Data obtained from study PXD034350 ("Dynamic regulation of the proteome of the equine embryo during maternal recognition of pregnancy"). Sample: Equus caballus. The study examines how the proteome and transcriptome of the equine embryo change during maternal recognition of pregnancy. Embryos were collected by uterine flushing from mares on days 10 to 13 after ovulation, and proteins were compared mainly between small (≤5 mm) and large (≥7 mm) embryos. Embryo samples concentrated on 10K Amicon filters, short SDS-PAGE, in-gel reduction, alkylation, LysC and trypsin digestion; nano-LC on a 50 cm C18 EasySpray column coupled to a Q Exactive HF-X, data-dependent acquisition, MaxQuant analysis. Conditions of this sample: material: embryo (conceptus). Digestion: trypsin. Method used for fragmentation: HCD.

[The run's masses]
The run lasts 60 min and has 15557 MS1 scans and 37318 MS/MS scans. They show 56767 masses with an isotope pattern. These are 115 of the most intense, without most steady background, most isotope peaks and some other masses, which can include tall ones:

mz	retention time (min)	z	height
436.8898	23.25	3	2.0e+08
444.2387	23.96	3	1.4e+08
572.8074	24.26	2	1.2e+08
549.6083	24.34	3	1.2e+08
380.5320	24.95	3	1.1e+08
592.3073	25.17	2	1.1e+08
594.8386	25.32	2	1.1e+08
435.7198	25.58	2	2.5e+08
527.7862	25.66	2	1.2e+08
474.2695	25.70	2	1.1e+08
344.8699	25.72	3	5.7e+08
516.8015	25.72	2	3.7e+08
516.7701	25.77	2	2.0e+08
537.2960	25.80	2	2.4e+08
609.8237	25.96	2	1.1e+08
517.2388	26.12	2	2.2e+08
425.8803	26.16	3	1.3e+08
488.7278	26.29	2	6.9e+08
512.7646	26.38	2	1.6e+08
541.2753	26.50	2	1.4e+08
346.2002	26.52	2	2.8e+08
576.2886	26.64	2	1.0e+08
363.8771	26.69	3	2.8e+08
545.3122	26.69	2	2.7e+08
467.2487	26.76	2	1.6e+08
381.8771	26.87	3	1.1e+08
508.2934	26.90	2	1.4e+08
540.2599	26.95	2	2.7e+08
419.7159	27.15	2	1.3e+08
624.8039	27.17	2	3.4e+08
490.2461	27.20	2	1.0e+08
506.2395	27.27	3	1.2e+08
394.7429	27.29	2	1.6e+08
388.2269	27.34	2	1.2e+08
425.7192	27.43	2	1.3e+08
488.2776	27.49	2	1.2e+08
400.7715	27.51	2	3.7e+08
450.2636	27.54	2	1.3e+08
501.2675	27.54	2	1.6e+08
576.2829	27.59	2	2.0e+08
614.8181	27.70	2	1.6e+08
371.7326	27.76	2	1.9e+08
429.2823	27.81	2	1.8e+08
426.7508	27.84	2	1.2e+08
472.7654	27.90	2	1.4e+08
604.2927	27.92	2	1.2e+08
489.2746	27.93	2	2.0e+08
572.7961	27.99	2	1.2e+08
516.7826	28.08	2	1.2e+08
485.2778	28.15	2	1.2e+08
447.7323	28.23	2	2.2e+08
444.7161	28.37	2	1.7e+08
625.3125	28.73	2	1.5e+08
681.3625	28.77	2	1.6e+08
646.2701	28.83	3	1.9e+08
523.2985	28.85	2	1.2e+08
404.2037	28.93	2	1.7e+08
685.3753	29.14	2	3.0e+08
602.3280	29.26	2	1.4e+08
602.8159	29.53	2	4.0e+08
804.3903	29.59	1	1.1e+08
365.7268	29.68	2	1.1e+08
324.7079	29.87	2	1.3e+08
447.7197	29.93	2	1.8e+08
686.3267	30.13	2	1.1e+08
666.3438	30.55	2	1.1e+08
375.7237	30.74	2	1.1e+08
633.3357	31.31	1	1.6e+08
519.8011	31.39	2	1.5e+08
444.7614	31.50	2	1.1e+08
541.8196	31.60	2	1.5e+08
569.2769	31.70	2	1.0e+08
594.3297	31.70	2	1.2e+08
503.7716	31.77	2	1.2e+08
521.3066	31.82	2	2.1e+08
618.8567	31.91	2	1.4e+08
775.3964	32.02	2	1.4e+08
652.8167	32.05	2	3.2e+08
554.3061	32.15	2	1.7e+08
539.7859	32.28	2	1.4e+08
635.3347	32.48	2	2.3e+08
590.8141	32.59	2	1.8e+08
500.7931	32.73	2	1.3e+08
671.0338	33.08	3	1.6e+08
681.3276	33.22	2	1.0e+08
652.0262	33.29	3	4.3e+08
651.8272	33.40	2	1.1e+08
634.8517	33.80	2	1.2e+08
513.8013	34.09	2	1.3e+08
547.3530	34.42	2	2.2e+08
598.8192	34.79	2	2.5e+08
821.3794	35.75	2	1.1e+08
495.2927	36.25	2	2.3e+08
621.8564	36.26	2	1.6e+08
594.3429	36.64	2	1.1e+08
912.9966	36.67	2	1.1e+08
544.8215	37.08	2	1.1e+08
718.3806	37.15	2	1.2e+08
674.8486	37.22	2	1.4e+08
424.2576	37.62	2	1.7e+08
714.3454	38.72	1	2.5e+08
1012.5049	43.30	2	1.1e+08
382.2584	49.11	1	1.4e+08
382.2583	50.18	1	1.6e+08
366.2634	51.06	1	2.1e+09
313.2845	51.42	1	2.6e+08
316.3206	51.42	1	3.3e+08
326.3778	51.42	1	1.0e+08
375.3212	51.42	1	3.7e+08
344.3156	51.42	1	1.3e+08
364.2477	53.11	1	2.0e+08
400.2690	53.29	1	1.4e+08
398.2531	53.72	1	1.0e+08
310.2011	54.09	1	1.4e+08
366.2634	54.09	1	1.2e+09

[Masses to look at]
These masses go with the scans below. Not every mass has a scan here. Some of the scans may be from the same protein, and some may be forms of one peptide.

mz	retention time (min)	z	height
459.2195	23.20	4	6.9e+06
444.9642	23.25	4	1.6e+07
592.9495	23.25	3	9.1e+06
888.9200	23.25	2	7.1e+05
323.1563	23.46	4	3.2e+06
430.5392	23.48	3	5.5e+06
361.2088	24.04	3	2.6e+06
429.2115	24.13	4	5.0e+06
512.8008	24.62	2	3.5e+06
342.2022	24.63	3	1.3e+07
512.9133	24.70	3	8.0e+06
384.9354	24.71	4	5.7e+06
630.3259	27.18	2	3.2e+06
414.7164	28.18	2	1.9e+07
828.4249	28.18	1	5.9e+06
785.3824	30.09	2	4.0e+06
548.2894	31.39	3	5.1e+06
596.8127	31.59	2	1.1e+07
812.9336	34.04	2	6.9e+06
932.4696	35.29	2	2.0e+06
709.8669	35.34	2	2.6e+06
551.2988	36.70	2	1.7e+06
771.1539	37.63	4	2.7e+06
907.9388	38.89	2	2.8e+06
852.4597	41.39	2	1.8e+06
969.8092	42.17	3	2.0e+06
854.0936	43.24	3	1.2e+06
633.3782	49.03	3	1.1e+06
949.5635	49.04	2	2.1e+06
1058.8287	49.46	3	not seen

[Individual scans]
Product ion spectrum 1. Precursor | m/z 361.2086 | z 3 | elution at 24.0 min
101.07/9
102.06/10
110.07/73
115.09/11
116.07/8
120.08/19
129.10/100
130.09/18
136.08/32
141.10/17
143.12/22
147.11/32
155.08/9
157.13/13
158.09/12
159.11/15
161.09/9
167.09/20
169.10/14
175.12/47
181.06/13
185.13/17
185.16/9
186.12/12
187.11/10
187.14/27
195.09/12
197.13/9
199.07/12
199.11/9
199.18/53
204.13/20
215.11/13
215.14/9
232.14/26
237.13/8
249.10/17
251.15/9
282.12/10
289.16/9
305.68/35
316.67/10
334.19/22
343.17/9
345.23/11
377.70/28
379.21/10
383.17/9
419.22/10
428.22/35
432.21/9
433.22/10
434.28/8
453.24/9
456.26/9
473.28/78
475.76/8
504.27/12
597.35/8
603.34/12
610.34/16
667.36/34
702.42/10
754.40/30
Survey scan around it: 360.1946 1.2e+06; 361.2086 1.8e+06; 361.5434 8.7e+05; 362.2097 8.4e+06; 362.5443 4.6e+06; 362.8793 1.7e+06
Annotation: no assignments
Peptide candidates: no peptide assigned

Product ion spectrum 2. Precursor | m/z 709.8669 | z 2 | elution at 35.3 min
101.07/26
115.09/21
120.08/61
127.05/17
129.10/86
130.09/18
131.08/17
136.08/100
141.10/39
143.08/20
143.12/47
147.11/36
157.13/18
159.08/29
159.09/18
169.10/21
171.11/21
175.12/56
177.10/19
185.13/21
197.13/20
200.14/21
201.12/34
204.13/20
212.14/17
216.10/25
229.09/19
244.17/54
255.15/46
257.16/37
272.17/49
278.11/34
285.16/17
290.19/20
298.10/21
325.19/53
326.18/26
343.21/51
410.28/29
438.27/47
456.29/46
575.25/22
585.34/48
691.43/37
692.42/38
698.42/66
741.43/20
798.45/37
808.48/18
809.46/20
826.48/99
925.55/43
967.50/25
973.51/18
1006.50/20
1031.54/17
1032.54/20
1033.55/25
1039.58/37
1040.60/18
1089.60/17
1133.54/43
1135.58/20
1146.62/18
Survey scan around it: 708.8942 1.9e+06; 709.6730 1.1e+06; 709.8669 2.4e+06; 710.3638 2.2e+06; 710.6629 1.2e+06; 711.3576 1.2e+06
Annotation:
imm Q: 101.07
imm Y: 136.08
y1: 175.12
y3-NH3: 326.18
y3: 343.21
y4: 456.29
b5-H2O: 575.25
y5: 585.34
y6: 698.42
y7-NH3: 809.46
y7: 826.48
y8: 925.55
y9: 1039.58
Peptide candidates:
1. ESYNVQLELPAR - 0.99
From: Nidogen 2 (NID2, F6VYL1)

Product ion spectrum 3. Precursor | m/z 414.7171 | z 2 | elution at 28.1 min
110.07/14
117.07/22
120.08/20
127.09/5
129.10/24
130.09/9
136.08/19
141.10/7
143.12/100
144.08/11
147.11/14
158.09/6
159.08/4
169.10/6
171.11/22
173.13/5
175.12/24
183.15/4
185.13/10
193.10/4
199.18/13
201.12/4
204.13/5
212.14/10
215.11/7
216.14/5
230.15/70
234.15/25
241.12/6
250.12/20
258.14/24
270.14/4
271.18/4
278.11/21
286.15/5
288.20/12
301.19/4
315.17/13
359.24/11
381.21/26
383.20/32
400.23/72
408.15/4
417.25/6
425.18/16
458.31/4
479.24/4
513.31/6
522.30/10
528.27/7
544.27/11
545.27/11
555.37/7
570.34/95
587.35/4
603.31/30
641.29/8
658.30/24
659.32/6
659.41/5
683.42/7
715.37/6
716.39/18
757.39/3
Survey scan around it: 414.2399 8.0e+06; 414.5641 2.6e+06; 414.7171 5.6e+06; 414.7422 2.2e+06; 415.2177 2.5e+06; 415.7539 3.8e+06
Annotation:
imm F: 120.08
y1-H2O: 129.10
y1-NH3: 130.09
imm Y: 136.08
a2: 143.12
y1: 147.11
b2: 171.11
y2-H2O: 216.14
y2: 234.15
y3: 381.21
internal-NYF: 425.18
y4: 544.27
y5-NH3: 641.29
y6: 757.39
Peptide candidates:
1. AVNYFSK - 0.95
From: Clathrin heavy chain (CLTC, A0A3Q2GYQ4)

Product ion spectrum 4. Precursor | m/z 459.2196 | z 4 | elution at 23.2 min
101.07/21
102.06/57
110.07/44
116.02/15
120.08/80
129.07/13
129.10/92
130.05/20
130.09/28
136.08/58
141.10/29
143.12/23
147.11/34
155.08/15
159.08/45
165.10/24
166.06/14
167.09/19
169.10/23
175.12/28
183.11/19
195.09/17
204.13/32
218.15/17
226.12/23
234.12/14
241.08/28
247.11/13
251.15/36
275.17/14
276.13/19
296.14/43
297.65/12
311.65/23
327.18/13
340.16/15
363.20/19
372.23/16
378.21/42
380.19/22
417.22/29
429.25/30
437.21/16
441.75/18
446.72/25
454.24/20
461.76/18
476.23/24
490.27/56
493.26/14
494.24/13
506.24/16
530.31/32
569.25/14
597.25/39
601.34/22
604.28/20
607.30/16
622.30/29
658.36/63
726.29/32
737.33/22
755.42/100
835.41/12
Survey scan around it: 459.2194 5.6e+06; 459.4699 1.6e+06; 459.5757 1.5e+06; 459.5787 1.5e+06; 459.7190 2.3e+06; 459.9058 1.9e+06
Annotation:
imm E: 102.06
imm H: 110.07
y1-H2O: 129.10
y1-NH3: 130.09
y1: 147.11
y2: 218.15
b2: 251.15
y9 3+: 327.18
b3: 380.19
b4: 437.21
y8 2+: 441.75
y9 2+: 490.27
a5: 569.25
b5: 597.25
b6: 726.29
Peptide candidates:
1. IHEGC[+57.0215]EEPATH[+57.0215]NALAK - 0.65
From: Clathrin heavy chain (CLTC, A0A3Q2GYQ4), if the peptide is right

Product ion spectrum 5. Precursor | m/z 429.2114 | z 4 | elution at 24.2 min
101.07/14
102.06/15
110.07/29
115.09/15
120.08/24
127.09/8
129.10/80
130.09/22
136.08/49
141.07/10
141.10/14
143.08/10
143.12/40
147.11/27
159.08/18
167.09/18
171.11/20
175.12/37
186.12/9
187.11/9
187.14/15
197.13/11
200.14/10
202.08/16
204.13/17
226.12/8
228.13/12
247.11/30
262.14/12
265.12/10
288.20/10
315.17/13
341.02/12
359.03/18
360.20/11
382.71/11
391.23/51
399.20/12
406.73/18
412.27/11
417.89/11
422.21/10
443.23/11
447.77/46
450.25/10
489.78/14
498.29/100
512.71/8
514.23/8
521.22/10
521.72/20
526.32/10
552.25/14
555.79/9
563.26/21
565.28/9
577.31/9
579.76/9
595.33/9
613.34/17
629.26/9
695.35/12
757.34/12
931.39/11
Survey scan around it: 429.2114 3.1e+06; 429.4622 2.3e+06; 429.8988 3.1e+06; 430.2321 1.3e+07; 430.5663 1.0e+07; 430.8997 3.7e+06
Annotation:
imm Q: 101.07
imm H: 110.07
y1-H2O: 129.10
y1-NH3: 130.09
a2: 143.12
y1: 147.11
b2: 171.11
y2: 262.14
internal-SNI: 315.17
y3: 399.20
b5: 443.23
y4: 514.23
y8-H2O 2+: 521.22
y8-NH3 2+: 521.72
y9 2+: 579.76
y5: 629.26
y7: 931.39
Peptide candidates:
1. VAASNIVQMK[+43.0058]DDHDK - 0.30
2. [+43.0058]-VAASNIVQMKDDHDK - 0.10
Positional isomers that this scan does not fully resolve.
From: Proteasome subunit beta (PSMB2, F6WL01), if the peptide is right

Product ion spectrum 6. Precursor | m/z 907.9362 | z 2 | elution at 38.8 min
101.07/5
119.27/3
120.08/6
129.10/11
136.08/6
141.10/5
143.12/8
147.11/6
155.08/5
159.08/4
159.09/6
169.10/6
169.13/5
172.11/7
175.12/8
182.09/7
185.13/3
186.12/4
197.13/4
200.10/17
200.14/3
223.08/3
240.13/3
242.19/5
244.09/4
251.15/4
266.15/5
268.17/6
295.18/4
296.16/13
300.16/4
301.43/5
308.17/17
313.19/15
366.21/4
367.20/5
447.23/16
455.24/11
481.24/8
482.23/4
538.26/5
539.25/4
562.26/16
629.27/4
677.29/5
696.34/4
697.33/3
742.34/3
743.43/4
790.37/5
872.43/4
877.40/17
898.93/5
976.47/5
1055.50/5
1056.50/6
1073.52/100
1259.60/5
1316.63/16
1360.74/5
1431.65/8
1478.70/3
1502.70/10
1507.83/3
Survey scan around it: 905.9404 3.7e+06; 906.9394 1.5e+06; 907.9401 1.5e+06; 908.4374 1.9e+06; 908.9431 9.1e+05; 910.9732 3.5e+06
Annotation:
a1: 101.07
imm W: 159.09
internal-PV-CO: 169.13
a2: 172.11
y1: 175.12
b2-H2O: 182.09
internal-AI: 185.13
internal-PV: 197.13
b2: 200.10
internal-ADG: 244.09
b3-H2O: 295.18
b3-NH3: 296.16
internal-IAD: 300.16
b3: 313.19
b4-H2O: 366.21
b4-NH3: 367.20
y4: 447.23
b5-H2O: 481.24
b5-NH3: 482.23
b6-H2O: 538.26
b6-NH3: 539.25
y5: 562.26
y6: 677.29
y7: 790.37
y8: 877.40
parent-H2O 2+: 898.93
y9: 976.47
y10-H2O: 1055.50
y10-NH3: 1056.50
y10: 1073.52
y11: 1259.60
y12: 1316.63
y13: 1431.65
y14: 1502.70
Peptide candidates:
1. QAIADGWPVSLDDSNAR - 0.99
From: L-threonine 3-dehydrogenase, mitochondrial (TDH, A0A9L0R4A6)

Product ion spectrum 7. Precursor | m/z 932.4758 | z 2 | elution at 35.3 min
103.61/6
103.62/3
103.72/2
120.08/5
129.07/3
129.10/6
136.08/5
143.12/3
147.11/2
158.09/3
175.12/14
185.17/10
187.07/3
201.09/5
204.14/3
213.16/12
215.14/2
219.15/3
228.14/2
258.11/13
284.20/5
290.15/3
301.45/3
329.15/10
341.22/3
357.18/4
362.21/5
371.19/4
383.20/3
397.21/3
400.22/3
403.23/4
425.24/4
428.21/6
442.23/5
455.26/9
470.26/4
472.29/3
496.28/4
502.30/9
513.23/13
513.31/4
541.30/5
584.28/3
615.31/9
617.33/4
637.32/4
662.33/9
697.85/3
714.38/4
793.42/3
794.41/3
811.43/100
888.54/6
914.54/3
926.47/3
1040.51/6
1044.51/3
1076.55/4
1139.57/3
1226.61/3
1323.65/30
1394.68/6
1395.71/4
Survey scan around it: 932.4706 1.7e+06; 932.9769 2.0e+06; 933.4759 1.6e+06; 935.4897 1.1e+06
Annotation:
internal-AG: 129.07
y1-NH3: 158.09
y1: 175.12
a2: 185.17
internal-GE: 187.07
internal-EA: 201.09
b2: 213.16
internal-AGE: 258.11
b3: 284.20
y2: 290.15
internal-VND: 329.15
b4: 341.22
internal-LAGE: 371.19
y3: 403.23
internal-PDVL: 425.24
b5: 470.26
y4: 502.30
internal-PSVND: 513.23
a6: 513.31
b6: 541.30
y5: 617.33
internal-PPDVLD: 637.32
y12 2+: 662.33
y13 2+: 697.85
y6: 714.38
y7-H2O: 793.42
y7-NH3: 794.41
y7: 811.43
y8: 926.47
y9: 1040.51
y10: 1139.57
y11: 1226.61
y12: 1323.65
y13: 1394.68
Peptide candidates:
1. VLAGEAPSVNDPPDVLDR - 0.99
From: Interleukin enhancer binding factor 3 (ILF3, F6QJC7)

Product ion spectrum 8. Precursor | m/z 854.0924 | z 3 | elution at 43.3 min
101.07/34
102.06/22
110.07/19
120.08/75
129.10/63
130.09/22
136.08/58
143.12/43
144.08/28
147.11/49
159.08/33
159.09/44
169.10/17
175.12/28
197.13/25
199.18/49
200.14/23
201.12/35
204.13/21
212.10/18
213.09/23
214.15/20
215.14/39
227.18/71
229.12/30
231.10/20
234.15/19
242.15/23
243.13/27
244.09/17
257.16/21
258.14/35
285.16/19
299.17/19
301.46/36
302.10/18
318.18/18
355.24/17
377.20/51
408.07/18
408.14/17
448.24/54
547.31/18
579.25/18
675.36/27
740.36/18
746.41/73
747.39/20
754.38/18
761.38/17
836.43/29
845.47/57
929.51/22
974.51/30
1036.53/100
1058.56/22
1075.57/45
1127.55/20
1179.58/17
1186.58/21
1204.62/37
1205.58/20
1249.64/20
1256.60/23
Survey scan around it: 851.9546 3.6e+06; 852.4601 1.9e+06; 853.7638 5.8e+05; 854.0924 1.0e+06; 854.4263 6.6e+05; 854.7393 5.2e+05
Annotation:
imm Q: 101.07
imm E: 102.06
y1-H2O: 129.10
y1-NH3: 130.09
y1: 147.11
a2: 199.18
b2: 227.18
internal-AGD: 244.09
y2-H2O: 258.14
internal-VAQ: 299.17
internal-GDE: 302.10
internal-LIQ: 355.24
y3: 377.20
y4: 448.24
y5: 547.31
y7: 746.41
y8: 845.47
y9: 974.51
y10: 1075.57
b11: 1127.55
y11: 1204.62
b12: 1256.60
Peptide candidates:
1. LLIQESEAAGDEVETEVAQVATEK picked at isotope +1 - 0.98
From: Nuclear autoantigenic sperm protein (NASP, A0A5F5PSF2)

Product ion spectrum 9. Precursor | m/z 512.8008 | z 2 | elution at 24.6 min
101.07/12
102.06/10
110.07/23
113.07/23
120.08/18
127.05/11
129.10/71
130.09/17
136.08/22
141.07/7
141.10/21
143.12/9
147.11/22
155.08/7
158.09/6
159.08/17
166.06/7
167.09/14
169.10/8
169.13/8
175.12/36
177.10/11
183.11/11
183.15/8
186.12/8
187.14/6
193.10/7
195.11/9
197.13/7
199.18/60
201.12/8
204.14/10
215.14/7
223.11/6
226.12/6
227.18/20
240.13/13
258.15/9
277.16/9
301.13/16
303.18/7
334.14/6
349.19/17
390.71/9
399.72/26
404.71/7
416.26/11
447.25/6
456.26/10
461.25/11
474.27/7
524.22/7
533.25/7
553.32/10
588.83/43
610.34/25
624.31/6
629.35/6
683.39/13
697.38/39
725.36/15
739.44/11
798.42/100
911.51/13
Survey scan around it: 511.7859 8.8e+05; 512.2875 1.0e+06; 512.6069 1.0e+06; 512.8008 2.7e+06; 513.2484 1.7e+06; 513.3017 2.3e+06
Annotation:
imm Q: 101.07
imm H: 110.07
y1-NH3: 158.09
y1: 175.12
internal-LT-CO: 187.14
internal-LT-H2O: 197.13
a2: 199.18
internal-LT: 215.14
b2: 227.18
y4 2+: 277.16
y2: 303.18
y6 2+: 349.19
y7-H2O 2+: 390.71
y7 2+: 399.72
y3: 416.26
y8-H2O 2+: 447.25
y8 2+: 456.26
y4: 553.32
y5: 610.34
y6: 697.38
y7: 798.42
y8: 911.51
Peptide candidates:
1. LLTSGHLQR - 0.99
From: ubiquitinyl hydrolase 1 (OTUB1, A0A9L0TDQ9)

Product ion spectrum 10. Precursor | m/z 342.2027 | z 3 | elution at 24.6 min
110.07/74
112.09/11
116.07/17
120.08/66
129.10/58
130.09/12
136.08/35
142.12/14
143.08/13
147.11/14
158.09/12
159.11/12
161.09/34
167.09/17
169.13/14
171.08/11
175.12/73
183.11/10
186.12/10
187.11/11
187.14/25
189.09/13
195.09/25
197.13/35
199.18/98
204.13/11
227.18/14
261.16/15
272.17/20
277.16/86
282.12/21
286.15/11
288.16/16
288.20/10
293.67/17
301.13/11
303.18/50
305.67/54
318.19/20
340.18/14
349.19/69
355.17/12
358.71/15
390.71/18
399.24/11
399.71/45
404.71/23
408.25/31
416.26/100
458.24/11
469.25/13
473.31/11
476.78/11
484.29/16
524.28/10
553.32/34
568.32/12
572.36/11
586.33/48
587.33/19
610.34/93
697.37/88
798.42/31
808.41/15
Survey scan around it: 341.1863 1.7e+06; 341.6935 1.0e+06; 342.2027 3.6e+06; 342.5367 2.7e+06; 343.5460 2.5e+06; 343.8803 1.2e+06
Same neutral mass as scan 9, at another charge and at about the same time. Recurring here: scan 9's y3, y4, y4 2+, y5, y6, y6 2+, y7 and y7 2+.
Annotation:
imm H: 110.07
imm R-NH3: 112.09
y1-NH3: 158.09
internal-TS-CO: 161.09
internal-GH-CO: 167.09
internal-TS-H2O: 171.08
y1: 175.12
internal-TS: 189.09
internal-GH: 195.09
a2: 199.18
b2: 227.18
y4 2+: 277.16
internal-SGH: 282.12
y2-NH3: 286.15
y2: 303.18
y5 2+: 305.67
y6-H2O 2+: 340.18
y6 2+: 349.19
y7-H2O 2+: 390.71
y3-NH3: 399.24
y7 2+: 399.71
y3: 416.26
y4: 553.32
y5: 610.34
y6: 697.37
y7: 798.42
Peptide candidates:
1. LLTSGHLQR - 0.99
From: ubiquitinyl hydrolase 1 (OTUB1, A0A9L0TDQ9)

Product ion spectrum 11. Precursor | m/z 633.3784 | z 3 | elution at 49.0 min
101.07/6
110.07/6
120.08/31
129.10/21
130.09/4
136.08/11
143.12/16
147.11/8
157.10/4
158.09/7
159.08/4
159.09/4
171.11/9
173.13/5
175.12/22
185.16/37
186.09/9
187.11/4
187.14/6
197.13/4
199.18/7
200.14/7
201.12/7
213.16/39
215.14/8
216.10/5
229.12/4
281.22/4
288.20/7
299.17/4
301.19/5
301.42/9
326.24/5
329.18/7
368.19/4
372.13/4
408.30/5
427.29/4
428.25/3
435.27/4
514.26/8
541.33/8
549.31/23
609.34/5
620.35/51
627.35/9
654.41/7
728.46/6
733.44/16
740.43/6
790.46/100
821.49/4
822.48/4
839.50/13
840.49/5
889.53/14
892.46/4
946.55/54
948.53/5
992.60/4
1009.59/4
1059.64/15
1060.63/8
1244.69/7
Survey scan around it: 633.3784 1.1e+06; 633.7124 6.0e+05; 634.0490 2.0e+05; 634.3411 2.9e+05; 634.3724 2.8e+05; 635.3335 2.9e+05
Annotation:
imm Q: 101.07
imm F: 120.08
internal-GV-CO: 129.10
internal-GL-CO: 143.12
internal-GV: 157.10
y1-NH3: 158.09
internal-TG: 159.08
internal-GL: 171.11
y1: 175.12
a2: 185.16
internal-GQ: 186.09
internal-IT-CO: 187.14
internal-IT-H2O: 197.13
b2: 213.16
internal-IT: 215.14
internal-TGG: 216.10
y2: 288.20
internal-LGQ: 299.17
b3: 326.24
internal-ITGG: 329.18
b4: 427.29
y3: 435.27
b6: 541.33
y4: 549.31
y5: 620.35
b7: 654.41
y6: 733.44
y7: 790.46
b9-H2O: 821.49
b9-NH3: 822.48
b9: 839.50
y8: 889.53
y9: 946.55
b11: 1009.59
y10: 1059.64
y12: 1244.69
Peptide candidates:
1. VLITGGLGQLGVGLANFLR - 0.99
From: L-threonine 3-dehydrogenase, mitochondrial (TDH, A0A9L0R4A6)

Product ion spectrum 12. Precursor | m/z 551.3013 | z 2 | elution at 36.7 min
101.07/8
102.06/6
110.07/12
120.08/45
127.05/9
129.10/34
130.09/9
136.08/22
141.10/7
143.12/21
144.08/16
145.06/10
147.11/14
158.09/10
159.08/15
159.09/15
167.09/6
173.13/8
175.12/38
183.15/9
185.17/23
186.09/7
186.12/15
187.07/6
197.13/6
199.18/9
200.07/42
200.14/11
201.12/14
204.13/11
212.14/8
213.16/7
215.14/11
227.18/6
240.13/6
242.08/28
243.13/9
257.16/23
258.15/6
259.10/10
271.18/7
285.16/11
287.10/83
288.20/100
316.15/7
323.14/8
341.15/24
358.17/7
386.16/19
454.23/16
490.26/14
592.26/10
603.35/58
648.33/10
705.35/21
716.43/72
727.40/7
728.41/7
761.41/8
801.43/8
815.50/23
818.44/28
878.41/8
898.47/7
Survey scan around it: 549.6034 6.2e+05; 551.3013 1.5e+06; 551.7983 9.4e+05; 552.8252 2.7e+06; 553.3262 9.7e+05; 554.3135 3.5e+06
Annotation:
a1: 145.06
y1-NH3: 158.09
y1: 175.12
a2: 259.10
y2-NH3: 271.18
b2: 287.10
y2: 288.20
internal-LSD: 316.15
a3: 358.17
b3: 386.16
y4: 490.26
y5: 603.35
y6: 716.43
y7: 815.50
Peptide candidates:
1. [+57.0215]-DNVILSDIR - 0.60
2. D[+57.0215]NVILSDIR - 0.15
Positional isomers that this scan does not fully resolve.
From: L-threonine 3-dehydrogenase, mitochondrial (TDH, A0A9L0R4A6), if the peptide is right

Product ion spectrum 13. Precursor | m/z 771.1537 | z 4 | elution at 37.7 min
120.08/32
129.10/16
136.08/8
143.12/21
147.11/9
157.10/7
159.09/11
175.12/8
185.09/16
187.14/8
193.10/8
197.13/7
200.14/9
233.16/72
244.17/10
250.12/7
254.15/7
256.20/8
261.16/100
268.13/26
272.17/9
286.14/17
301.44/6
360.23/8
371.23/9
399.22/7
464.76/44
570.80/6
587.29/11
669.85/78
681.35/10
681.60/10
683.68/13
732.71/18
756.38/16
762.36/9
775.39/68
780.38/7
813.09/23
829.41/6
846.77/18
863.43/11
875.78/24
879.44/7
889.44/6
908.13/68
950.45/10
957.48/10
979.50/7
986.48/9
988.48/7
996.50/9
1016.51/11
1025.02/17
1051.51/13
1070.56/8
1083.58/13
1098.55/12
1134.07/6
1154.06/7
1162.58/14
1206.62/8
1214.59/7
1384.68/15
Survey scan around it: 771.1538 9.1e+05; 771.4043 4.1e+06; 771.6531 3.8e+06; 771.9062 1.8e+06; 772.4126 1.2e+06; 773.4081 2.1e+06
Annotation:
imm F: 120.08
internal-PS-CO: 157.10
y1: 175.12
internal-PS: 185.09
internal-VP: 197.13
a2: 233.16
b2: 261.16
internal-PST-H2O: 268.13
internal-PST: 286.14
b3: 360.23
internal-PSTI: 399.22
y7 2+: 464.76
y9 2+: 570.80
y11 2+: 669.85
y25 4+: 681.35
y25 4+ isotope: 681.60
y18 3+: 683.68
y19 3+: 732.71
y20 3+: 756.38
y21 3+: 775.39
y22 3+: 813.09
y23 3+: 846.77
y24 3+: 875.78
y25 3+: 908.13
y17 2+: 996.50
y18-NH3 2+: 1016.51
y18 2+: 1025.02
y19 2+: 1098.55
y20 2+: 1134.07
y21-NH3 2+: 1154.06
y21 2+: 1162.58
Peptide candidates:
1. LFVPSTIGAFGPTSPRDPTPDLC[+57.0215]VQRPR - 0.99
From: L-threonine 3-dehydrogenase, mitochondrial (TDH, A0A9L0R4A6)

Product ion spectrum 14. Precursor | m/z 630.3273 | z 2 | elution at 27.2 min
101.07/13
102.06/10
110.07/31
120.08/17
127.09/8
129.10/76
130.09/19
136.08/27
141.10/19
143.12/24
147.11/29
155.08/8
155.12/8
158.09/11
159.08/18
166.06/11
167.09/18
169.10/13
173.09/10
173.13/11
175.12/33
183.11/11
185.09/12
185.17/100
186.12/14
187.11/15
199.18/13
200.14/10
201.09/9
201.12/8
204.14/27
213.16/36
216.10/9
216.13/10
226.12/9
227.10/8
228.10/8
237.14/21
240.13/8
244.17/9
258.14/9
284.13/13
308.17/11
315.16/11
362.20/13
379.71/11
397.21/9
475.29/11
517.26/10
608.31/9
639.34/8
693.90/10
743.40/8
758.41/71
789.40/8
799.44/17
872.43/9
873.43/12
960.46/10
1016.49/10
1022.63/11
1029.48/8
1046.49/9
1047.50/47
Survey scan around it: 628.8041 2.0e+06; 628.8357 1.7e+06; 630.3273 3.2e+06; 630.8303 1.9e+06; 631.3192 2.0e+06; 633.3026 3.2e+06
Annotation:
y1-H2O: 129.10
y1-NH3: 130.09
y1: 147.11
a2: 185.17
b2: 213.16
y3: 362.20
y6 2+: 379.71
internal-PE[+57.0215]I: 397.21
y4: 475.29
y6: 758.41
y7: 873.43
y8: 960.46
y9-H2O: 1029.48
y9: 1047.50
Peptide candidates:
1. LVSSDPE[+57.0215]INTK - 0.75
From: Nuclear migration protein nudC (NUDC, A0A3Q2HW84), if the peptide is right

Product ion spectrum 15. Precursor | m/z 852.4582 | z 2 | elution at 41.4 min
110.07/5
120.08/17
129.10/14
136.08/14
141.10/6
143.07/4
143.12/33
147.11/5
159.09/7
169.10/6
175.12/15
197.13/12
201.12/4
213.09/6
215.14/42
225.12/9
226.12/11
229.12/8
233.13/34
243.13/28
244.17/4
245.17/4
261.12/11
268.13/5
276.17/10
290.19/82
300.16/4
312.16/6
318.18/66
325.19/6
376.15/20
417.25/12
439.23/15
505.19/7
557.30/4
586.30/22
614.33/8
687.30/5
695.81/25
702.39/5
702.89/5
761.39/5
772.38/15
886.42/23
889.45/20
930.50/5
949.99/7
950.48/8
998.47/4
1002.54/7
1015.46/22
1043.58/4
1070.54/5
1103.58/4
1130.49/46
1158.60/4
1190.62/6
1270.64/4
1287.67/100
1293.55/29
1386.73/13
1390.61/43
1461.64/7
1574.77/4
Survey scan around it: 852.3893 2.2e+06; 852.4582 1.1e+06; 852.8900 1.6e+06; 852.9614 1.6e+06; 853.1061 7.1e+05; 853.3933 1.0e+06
Annotation:
imm F: 120.08
a1: 143.12
y1: 175.12
internal-VP: 197.13
internal-TI: 215.14
a2: 290.19
b2: 318.18
b3: 417.25
y5: 557.30
y6: 614.33
b6: 702.39
y7: 761.39
y9: 889.45
y10: 1002.54
y11: 1103.58
y12: 1190.62
y13-NH3: 1270.64
y13: 1287.67
y14: 1386.73
Peptide candidates:
1. [+57.0215]-LFVPSTIGAFGPTSPR - 0.70
From: L-threonine 3-dehydrogenase, mitochondrial (TDH, A0A9L0R4A6), if the peptide is right

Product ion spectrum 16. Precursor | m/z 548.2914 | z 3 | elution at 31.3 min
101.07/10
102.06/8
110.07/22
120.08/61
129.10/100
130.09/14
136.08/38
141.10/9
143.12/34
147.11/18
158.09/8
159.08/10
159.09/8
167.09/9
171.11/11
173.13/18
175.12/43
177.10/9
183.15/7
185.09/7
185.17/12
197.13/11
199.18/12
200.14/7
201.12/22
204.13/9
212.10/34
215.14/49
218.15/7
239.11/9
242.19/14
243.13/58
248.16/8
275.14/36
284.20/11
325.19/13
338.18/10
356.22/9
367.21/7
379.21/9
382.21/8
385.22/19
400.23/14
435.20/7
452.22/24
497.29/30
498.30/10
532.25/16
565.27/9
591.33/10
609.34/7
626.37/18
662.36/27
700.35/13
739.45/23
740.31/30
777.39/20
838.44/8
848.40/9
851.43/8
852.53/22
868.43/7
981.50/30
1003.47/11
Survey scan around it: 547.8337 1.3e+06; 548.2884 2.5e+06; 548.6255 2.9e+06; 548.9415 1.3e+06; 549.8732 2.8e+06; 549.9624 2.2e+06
Annotation:
imm Y: 136.08
y1-NH3: 158.09
y1: 175.12
b2: 242.19
y4 2+: 275.14
internal-PNL: 325.19
y2: 338.18
internal-PNLG: 382.21
y3-NH3: 435.20
y3: 452.22
y4-NH3: 532.25
y5: 662.36
y6: 777.39
b10: 981.50
Peptide candidates:
1. LKPNLGN[+0.9840]GADLPNYR - 0.80
2. LKPN[+0.9840]LGNGADLPNYR - 0.15
Positional isomers that this scan does not fully resolve.
From: Nuclear migration protein nudC (NUDC, A0A3Q2HW84)

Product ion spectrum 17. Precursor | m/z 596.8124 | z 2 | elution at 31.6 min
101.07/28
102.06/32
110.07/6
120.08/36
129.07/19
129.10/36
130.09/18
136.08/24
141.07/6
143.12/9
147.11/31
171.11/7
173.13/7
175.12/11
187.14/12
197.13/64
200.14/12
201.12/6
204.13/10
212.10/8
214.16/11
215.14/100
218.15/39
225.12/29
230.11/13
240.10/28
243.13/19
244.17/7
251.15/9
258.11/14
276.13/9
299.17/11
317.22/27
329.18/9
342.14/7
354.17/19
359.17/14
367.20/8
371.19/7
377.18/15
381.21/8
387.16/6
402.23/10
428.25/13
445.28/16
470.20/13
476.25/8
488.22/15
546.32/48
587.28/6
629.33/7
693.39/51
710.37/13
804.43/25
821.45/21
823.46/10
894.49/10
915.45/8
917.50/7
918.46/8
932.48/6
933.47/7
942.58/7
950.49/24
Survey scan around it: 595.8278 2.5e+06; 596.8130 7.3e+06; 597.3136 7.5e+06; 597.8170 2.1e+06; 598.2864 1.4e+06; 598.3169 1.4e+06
Annotation:
imm Q: 101.07
a1: 102.06
imm F: 120.08
y1-H2O: 129.10
y1-NH3: 130.09
y1: 147.11
y2-H2O: 200.14
y2-NH3: 201.12
internal-TQ-H2O: 212.10
a2: 215.14
y2: 218.15
b2-H2O: 225.12
internal-TQ: 230.11
internal-EQ-H2O: 240.10
b2: 243.13
internal-EQ: 258.11
internal-QF: 276.13
y3: 317.22
internal-TQV: 329.18
b3-H2O: 354.17
internal-QFT-H2O: 359.17
internal-LEQ: 371.19
internal-QFT: 377.18
y7-H2O 2+: 402.23
y4-NH3: 428.25
y4: 445.28
internal-FTQV: 476.25
y5: 546.32
y6: 693.39
y7-NH3: 804.43
y7: 821.45
y8-H2O: 932.48
y8-NH3: 933.47
y8: 950.49
Peptide candidates:
1. ELEQFTQVAK - 0.99
From: NADH dehydrogenase [ubiquinone] 1 beta subcomplex subunit 10 (NDUFB10, F6W720)
Probably mixed in: LGQALTEVYAK, charge 2, m/z 596.83; its peaks: b2 171.11, b3 299.17, y3 381.21, y6 710.37, y7 823.46, y8 894.49

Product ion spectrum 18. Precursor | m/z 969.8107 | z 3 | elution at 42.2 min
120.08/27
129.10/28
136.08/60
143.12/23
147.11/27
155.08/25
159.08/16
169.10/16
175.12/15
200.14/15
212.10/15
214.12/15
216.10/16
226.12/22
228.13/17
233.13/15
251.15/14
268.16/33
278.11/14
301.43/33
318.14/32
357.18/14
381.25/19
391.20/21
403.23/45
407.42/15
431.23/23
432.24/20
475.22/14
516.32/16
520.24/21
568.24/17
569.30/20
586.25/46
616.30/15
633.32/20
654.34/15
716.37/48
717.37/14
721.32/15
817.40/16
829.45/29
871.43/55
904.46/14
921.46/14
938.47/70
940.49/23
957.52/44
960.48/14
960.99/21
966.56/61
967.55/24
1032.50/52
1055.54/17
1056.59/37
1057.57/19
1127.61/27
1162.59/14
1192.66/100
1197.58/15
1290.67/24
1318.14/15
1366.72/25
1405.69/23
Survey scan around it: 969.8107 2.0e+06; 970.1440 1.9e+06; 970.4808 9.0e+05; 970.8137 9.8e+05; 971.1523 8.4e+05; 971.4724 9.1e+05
Annotation:
imm F: 120.08
y1-H2O: 129.10
imm Y: 136.08
y1: 147.11
internal-PGG: 212.10
internal-GGT: 216.10
a2: 233.13
internal-PGI: 268.16
b3: 318.14
internal-PGII: 381.25
a4: 403.23
b4: 431.23
y4: 432.24
y5: 569.30
y6: 716.37
b8: 817.40
y7: 829.45
b9: 904.46
y18 2+: 938.47
y8-NH3: 940.49
y8: 957.52
b10: 1032.50
y9: 1056.59
y10: 1127.61
y11: 1290.67
y12: 1405.69
Peptide candidates:
1. YPGIISADSQPGGGTTDYAVQIFHDAVK - 0.99
From: L-threonine 3-dehydrogenase, mitochondrial (TDH, A0A9L0R4A6)

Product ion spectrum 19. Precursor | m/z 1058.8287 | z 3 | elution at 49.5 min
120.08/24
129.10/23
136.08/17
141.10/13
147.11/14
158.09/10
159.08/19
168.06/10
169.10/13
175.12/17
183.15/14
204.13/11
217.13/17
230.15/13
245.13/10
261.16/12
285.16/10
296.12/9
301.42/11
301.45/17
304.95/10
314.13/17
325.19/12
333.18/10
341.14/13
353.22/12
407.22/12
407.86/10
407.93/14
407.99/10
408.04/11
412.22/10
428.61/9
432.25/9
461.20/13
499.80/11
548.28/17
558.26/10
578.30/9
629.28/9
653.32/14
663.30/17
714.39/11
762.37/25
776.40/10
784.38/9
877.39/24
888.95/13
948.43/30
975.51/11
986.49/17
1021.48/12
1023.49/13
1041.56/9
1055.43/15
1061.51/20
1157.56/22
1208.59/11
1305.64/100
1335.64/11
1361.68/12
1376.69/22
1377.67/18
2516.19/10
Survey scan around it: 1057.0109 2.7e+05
Annotation:
imm F: 120.08
imm Y: 136.08
y1-NH3: 158.09
y1: 175.12
internal-PTD-H2O: 296.12
internal-PTD: 314.13
b3-H2O: 341.14
internal-PAIA: 353.22
internal-FPTD: 461.20
y5: 548.28
internal-PTDFP: 558.26
y12 2+: 653.32
y6: 663.30
y7: 762.37
y8: 877.39
y9: 948.43
b9: 1055.43
y10: 1061.51
y11: 1208.59
y12: 1305.64
y13: 1376.69
Peptide candidates:
1. ETQYVDDGFPTDFPAIAPFLADVDTSQGR picked at isotope +2 - 0.90
From: Nidogen 2 (NID2, F6VYL1)

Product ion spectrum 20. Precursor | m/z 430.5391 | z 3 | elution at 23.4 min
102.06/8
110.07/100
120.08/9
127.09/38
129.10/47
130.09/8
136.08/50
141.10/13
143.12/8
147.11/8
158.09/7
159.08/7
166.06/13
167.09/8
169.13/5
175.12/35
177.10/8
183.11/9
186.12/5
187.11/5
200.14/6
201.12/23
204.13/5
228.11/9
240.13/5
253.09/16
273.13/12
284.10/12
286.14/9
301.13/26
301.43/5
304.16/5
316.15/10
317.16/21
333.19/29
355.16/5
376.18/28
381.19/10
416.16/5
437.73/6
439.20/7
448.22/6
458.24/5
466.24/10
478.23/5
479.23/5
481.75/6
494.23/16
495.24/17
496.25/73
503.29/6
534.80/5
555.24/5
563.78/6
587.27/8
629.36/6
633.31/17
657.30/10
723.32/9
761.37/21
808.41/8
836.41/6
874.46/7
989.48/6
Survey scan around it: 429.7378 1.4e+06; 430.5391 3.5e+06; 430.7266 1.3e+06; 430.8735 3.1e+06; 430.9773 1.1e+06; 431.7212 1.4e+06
Annotation:
imm H: 110.07
imm Y: 136.08
y1-NH3: 158.09
internal-SA: 159.08
y1: 175.12
internal-HD: 253.09
a2: 273.13
internal-DLG: 286.14
b2: 301.13
y5 2+: 317.16
y3: 333.19
y10 3+: 376.18
y7 2+: 381.19
b3: 416.16
y8 2+: 437.73
y4-NH3: 479.23
y9 2+: 495.24
y4: 496.25
y10 2+: 563.78
y5: 633.31
b6: 657.30
y7: 761.37
y8: 874.46
y9: 989.48
Peptide candidates:
1. YHDLGAHYSAR - 0.99
From: NADH dehydrogenase [ubiquinone] 1 beta subcomplex subunit 10 (NDUFB10, F6W720)

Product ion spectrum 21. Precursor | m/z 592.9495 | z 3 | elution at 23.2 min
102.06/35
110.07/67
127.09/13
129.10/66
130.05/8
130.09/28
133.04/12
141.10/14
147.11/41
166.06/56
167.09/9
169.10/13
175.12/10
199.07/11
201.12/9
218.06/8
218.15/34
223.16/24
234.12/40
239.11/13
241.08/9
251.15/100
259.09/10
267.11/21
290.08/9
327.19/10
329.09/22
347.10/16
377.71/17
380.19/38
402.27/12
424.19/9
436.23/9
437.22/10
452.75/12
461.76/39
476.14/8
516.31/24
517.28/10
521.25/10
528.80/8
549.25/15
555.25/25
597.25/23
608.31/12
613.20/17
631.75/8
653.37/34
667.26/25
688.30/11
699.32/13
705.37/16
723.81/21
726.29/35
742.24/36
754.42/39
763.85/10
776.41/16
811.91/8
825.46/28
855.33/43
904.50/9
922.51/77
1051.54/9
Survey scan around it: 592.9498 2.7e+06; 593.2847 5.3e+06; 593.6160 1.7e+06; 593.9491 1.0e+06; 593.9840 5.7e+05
Annotation:
imm E: 102.06
imm H: 110.07
y1-H2O: 129.10
y1-NH3: 130.09
imm C(cam): 133.04
internal-PA-CO: 141.10
y1: 147.11
internal-PA: 169.10
y2-NH3: 201.12
internal-GC[+57.0215]: 218.06
y2: 218.15
a2: 223.16
internal-TH: 239.11
internal-EE-H2O: 241.08
b2: 251.15
internal-EE: 259.09
internal-HE: 267.11
internal-C[+57.0215]E: 290.08
y6 2+: 327.19
internal-EGC[+57.0215]-H2O: 329.09
internal-EGC[+57.0215]: 347.10
y7 2+: 377.71
b3: 380.19
y4: 402.27
internal-ATHN: 424.19
internal-HNAL: 436.23
b4: 437.22
y9-H2O 2+: 452.75
y9 2+: 461.76
internal-EGC[+57.0215]E: 476.14
y5: 516.31
y10-H2O 2+: 517.28
internal-PATHN: 521.25
y15 3+: 555.25
b5: 597.25
y6: 653.37
b12 2+: 688.30
y13 2+: 699.32
b13 2+: 723.81
b6: 726.29
y7: 754.42
y14 2+: 763.85
y8: 825.46
b7: 855.33
y9-H2O: 904.50
y9: 922.51
Peptide candidates:
1. IHEGC[+57.0215]EEPATHNALAK - 0.99
From: Clathrin heavy chain (CLTC, A0A3Q2GYQ4)

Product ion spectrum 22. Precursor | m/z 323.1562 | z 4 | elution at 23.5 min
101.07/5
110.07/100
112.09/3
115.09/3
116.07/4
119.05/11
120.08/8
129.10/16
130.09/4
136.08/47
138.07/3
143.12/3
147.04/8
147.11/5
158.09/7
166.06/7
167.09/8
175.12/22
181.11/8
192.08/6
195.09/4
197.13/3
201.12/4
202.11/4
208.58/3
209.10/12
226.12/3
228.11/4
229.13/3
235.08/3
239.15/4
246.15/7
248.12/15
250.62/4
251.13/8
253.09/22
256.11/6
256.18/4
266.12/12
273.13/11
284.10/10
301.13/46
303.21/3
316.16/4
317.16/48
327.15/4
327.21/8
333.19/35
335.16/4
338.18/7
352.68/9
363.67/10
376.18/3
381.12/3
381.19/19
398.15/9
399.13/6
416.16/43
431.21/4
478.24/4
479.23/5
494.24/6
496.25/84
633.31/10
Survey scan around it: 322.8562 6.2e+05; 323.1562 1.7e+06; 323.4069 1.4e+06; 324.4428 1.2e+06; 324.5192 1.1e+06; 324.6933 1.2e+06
The same neutral mass as scan 20, in a different charge state and at about the same time. Shared peaks include scan 20's b3, y1, y3, y4, y5, y5 2+, y7 2+ and y10 3+.
Annotation:
imm H: 110.07
imm R-NH3: 112.09
imm Y: 136.08
y1-NH3: 158.09
y1: 175.12
internal-AH-CO: 181.11
b3 2+: 208.58
internal-AH: 209.10
y2-NH3: 229.13
y2: 246.15
internal-HD: 253.09
internal-GAH: 266.12
a2: 273.13
b2: 301.13
y3-NH3: 316.16
y5 2+: 317.16
y3: 333.19
y6 2+: 352.68
y10 3+: 376.18
y7 2+: 381.19
b3-H2O: 398.15
b3: 416.16
y4-H2O: 478.24
y4: 496.25
y5: 633.31
Peptide candidates:
1. YHDLGAHYSAR - 0.99
From: NADH dehydrogenase [ubiquinone] 1 beta subcomplex subunit 10 (NDUFB10, F6W720)

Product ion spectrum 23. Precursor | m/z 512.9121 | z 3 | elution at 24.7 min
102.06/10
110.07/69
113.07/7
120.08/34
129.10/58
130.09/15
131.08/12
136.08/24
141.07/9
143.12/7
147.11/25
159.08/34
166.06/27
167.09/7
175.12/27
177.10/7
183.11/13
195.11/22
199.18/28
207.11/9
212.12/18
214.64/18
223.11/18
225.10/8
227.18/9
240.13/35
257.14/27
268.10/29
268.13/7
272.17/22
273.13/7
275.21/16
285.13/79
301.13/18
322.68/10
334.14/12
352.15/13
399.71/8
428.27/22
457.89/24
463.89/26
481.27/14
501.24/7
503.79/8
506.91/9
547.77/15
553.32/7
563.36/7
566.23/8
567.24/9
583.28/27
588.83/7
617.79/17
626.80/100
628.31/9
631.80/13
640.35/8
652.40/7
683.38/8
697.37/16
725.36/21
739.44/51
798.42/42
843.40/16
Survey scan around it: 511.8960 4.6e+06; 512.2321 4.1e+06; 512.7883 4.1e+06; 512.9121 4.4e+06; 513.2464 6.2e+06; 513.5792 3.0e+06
Annotation:
imm E: 102.06
imm H: 110.07
imm F: 120.08
y1: 175.12
y3 2+: 214.64
a2: 257.14
y2: 272.17
b2: 285.13
y5 2+: 322.68
y3: 428.27
y12 3+: 463.89
parent-H2O 3+: 506.91
y9 2+: 547.77
y10 2+: 583.28
y11-H2O 2+: 617.79
y11 2+: 626.80
y7-NH3: 843.40
Peptide candidates:
1. FHSASFSETDRPR - 0.99
From: L-threonine 3-dehydrogenase, mitochondrial (TDH, A0A9L0R4A6)

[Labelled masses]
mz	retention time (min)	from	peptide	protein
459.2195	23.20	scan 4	IHEGC[+57.0215]EEPATH[+57.0215]NALAK (uncertain)	CLTC, if the peptide is right
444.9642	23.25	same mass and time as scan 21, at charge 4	IHEGC[+57.0215]EEPATHNALAK	CLTC
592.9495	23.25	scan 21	IHEGC[+57.0215]EEPATHNALAK	CLTC
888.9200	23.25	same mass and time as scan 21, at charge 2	IHEGC[+57.0215]EEPATHNALAK	CLTC
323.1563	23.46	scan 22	YHDLGAHYSAR	NDUFB10
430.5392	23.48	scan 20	YHDLGAHYSAR	NDUFB10
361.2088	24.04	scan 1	not assigned	-
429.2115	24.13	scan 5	VAASNIVQMK[+43.0058]DDHDK (only a guess)	PSMB2, if the peptide is right
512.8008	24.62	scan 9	LLTSGHLQR	OTUB1
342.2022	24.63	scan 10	LLTSGHLQR	OTUB1
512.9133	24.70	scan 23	FHSASFSETDRPR	TDH
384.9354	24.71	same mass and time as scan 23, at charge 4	FHSASFSETDRPR	TDH
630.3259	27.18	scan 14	LVSSDPE[+57.0215]INTK (uncertain)	NUDC, if the peptide is right
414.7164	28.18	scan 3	AVNYFSK	CLTC
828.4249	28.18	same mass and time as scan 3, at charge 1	AVNYFSK	CLTC
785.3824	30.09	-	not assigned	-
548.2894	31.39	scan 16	LKPNLGN[+0.9840]GADLPNYR (site uncertain)	NUDC
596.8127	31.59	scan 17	ELEQFTQVAK	NDUFB10
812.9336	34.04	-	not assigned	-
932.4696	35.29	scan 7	VLAGEAPSVNDPPDVLDR	ILF3
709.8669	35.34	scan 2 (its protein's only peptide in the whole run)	ESYNVQLELPAR	NID2 (rests on one peptide)
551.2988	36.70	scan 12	[+57.0215]-DNVILSDIR (uncertain)	TDH, if the peptide is right
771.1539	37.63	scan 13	LFVPSTIGAFGPTSPRDPTPDLC[+57.0215]VQRPR	TDH
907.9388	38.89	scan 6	QAIADGWPVSLDDSNAR	TDH
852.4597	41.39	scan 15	[+57.0215]-LFVPSTIGAFGPTSPR (uncertain)	TDH, if the peptide is right
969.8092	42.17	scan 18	YPGIISADSQPGGGTTDYAVQIFHDAVK	TDH
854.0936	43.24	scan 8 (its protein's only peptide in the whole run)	LLIQESEAAGDEVETEVAQVATEK picked at isotope +1	NASP (rests on one peptide)
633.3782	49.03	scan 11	VLITGGLGQLGVGLANFLR	TDH
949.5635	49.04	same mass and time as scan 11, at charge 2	VLITGGLGQLGVGLANFLR	TDH
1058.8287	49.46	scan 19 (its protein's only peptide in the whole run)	ETQYVDDGFPTDFPAIAPFLADVDTSQGR picked at isotope +2	NID2 (rests on one peptide)

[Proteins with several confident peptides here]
- Scans 2 and 19: 2 peptides of Nidogen 2 (NID2, F6VYL1). These scans cover residues 88-116 and 210-221 of its 1388 residues.
- Scans 3 and 21: 2 peptides of Clathrin heavy chain (CLTC, A0A3Q2GYQ4). These scans cover residues 866-881 and 1435-1441 of its 1681 residues. Scan 4 may belong here too.
- Scans 6, 11, 13, 18 and 23: 5 peptides of L-threonine 3-dehydrogenase, mitochondrial (TDH, A0A9L0R4A6). These scans cover residues 45-76, 165-192, 222-249 and 325-341 of its 373 residues. Scans 12 and 15 may belong here too.
- Scans 17, 20 and 22: 2 peptides of NADH dehydrogenase [ubiquinone] 1 beta subcomplex subunit 10 (NDUFB10, F6W720). These scans cover residues 122-131 and 137-147 of its 170 residues.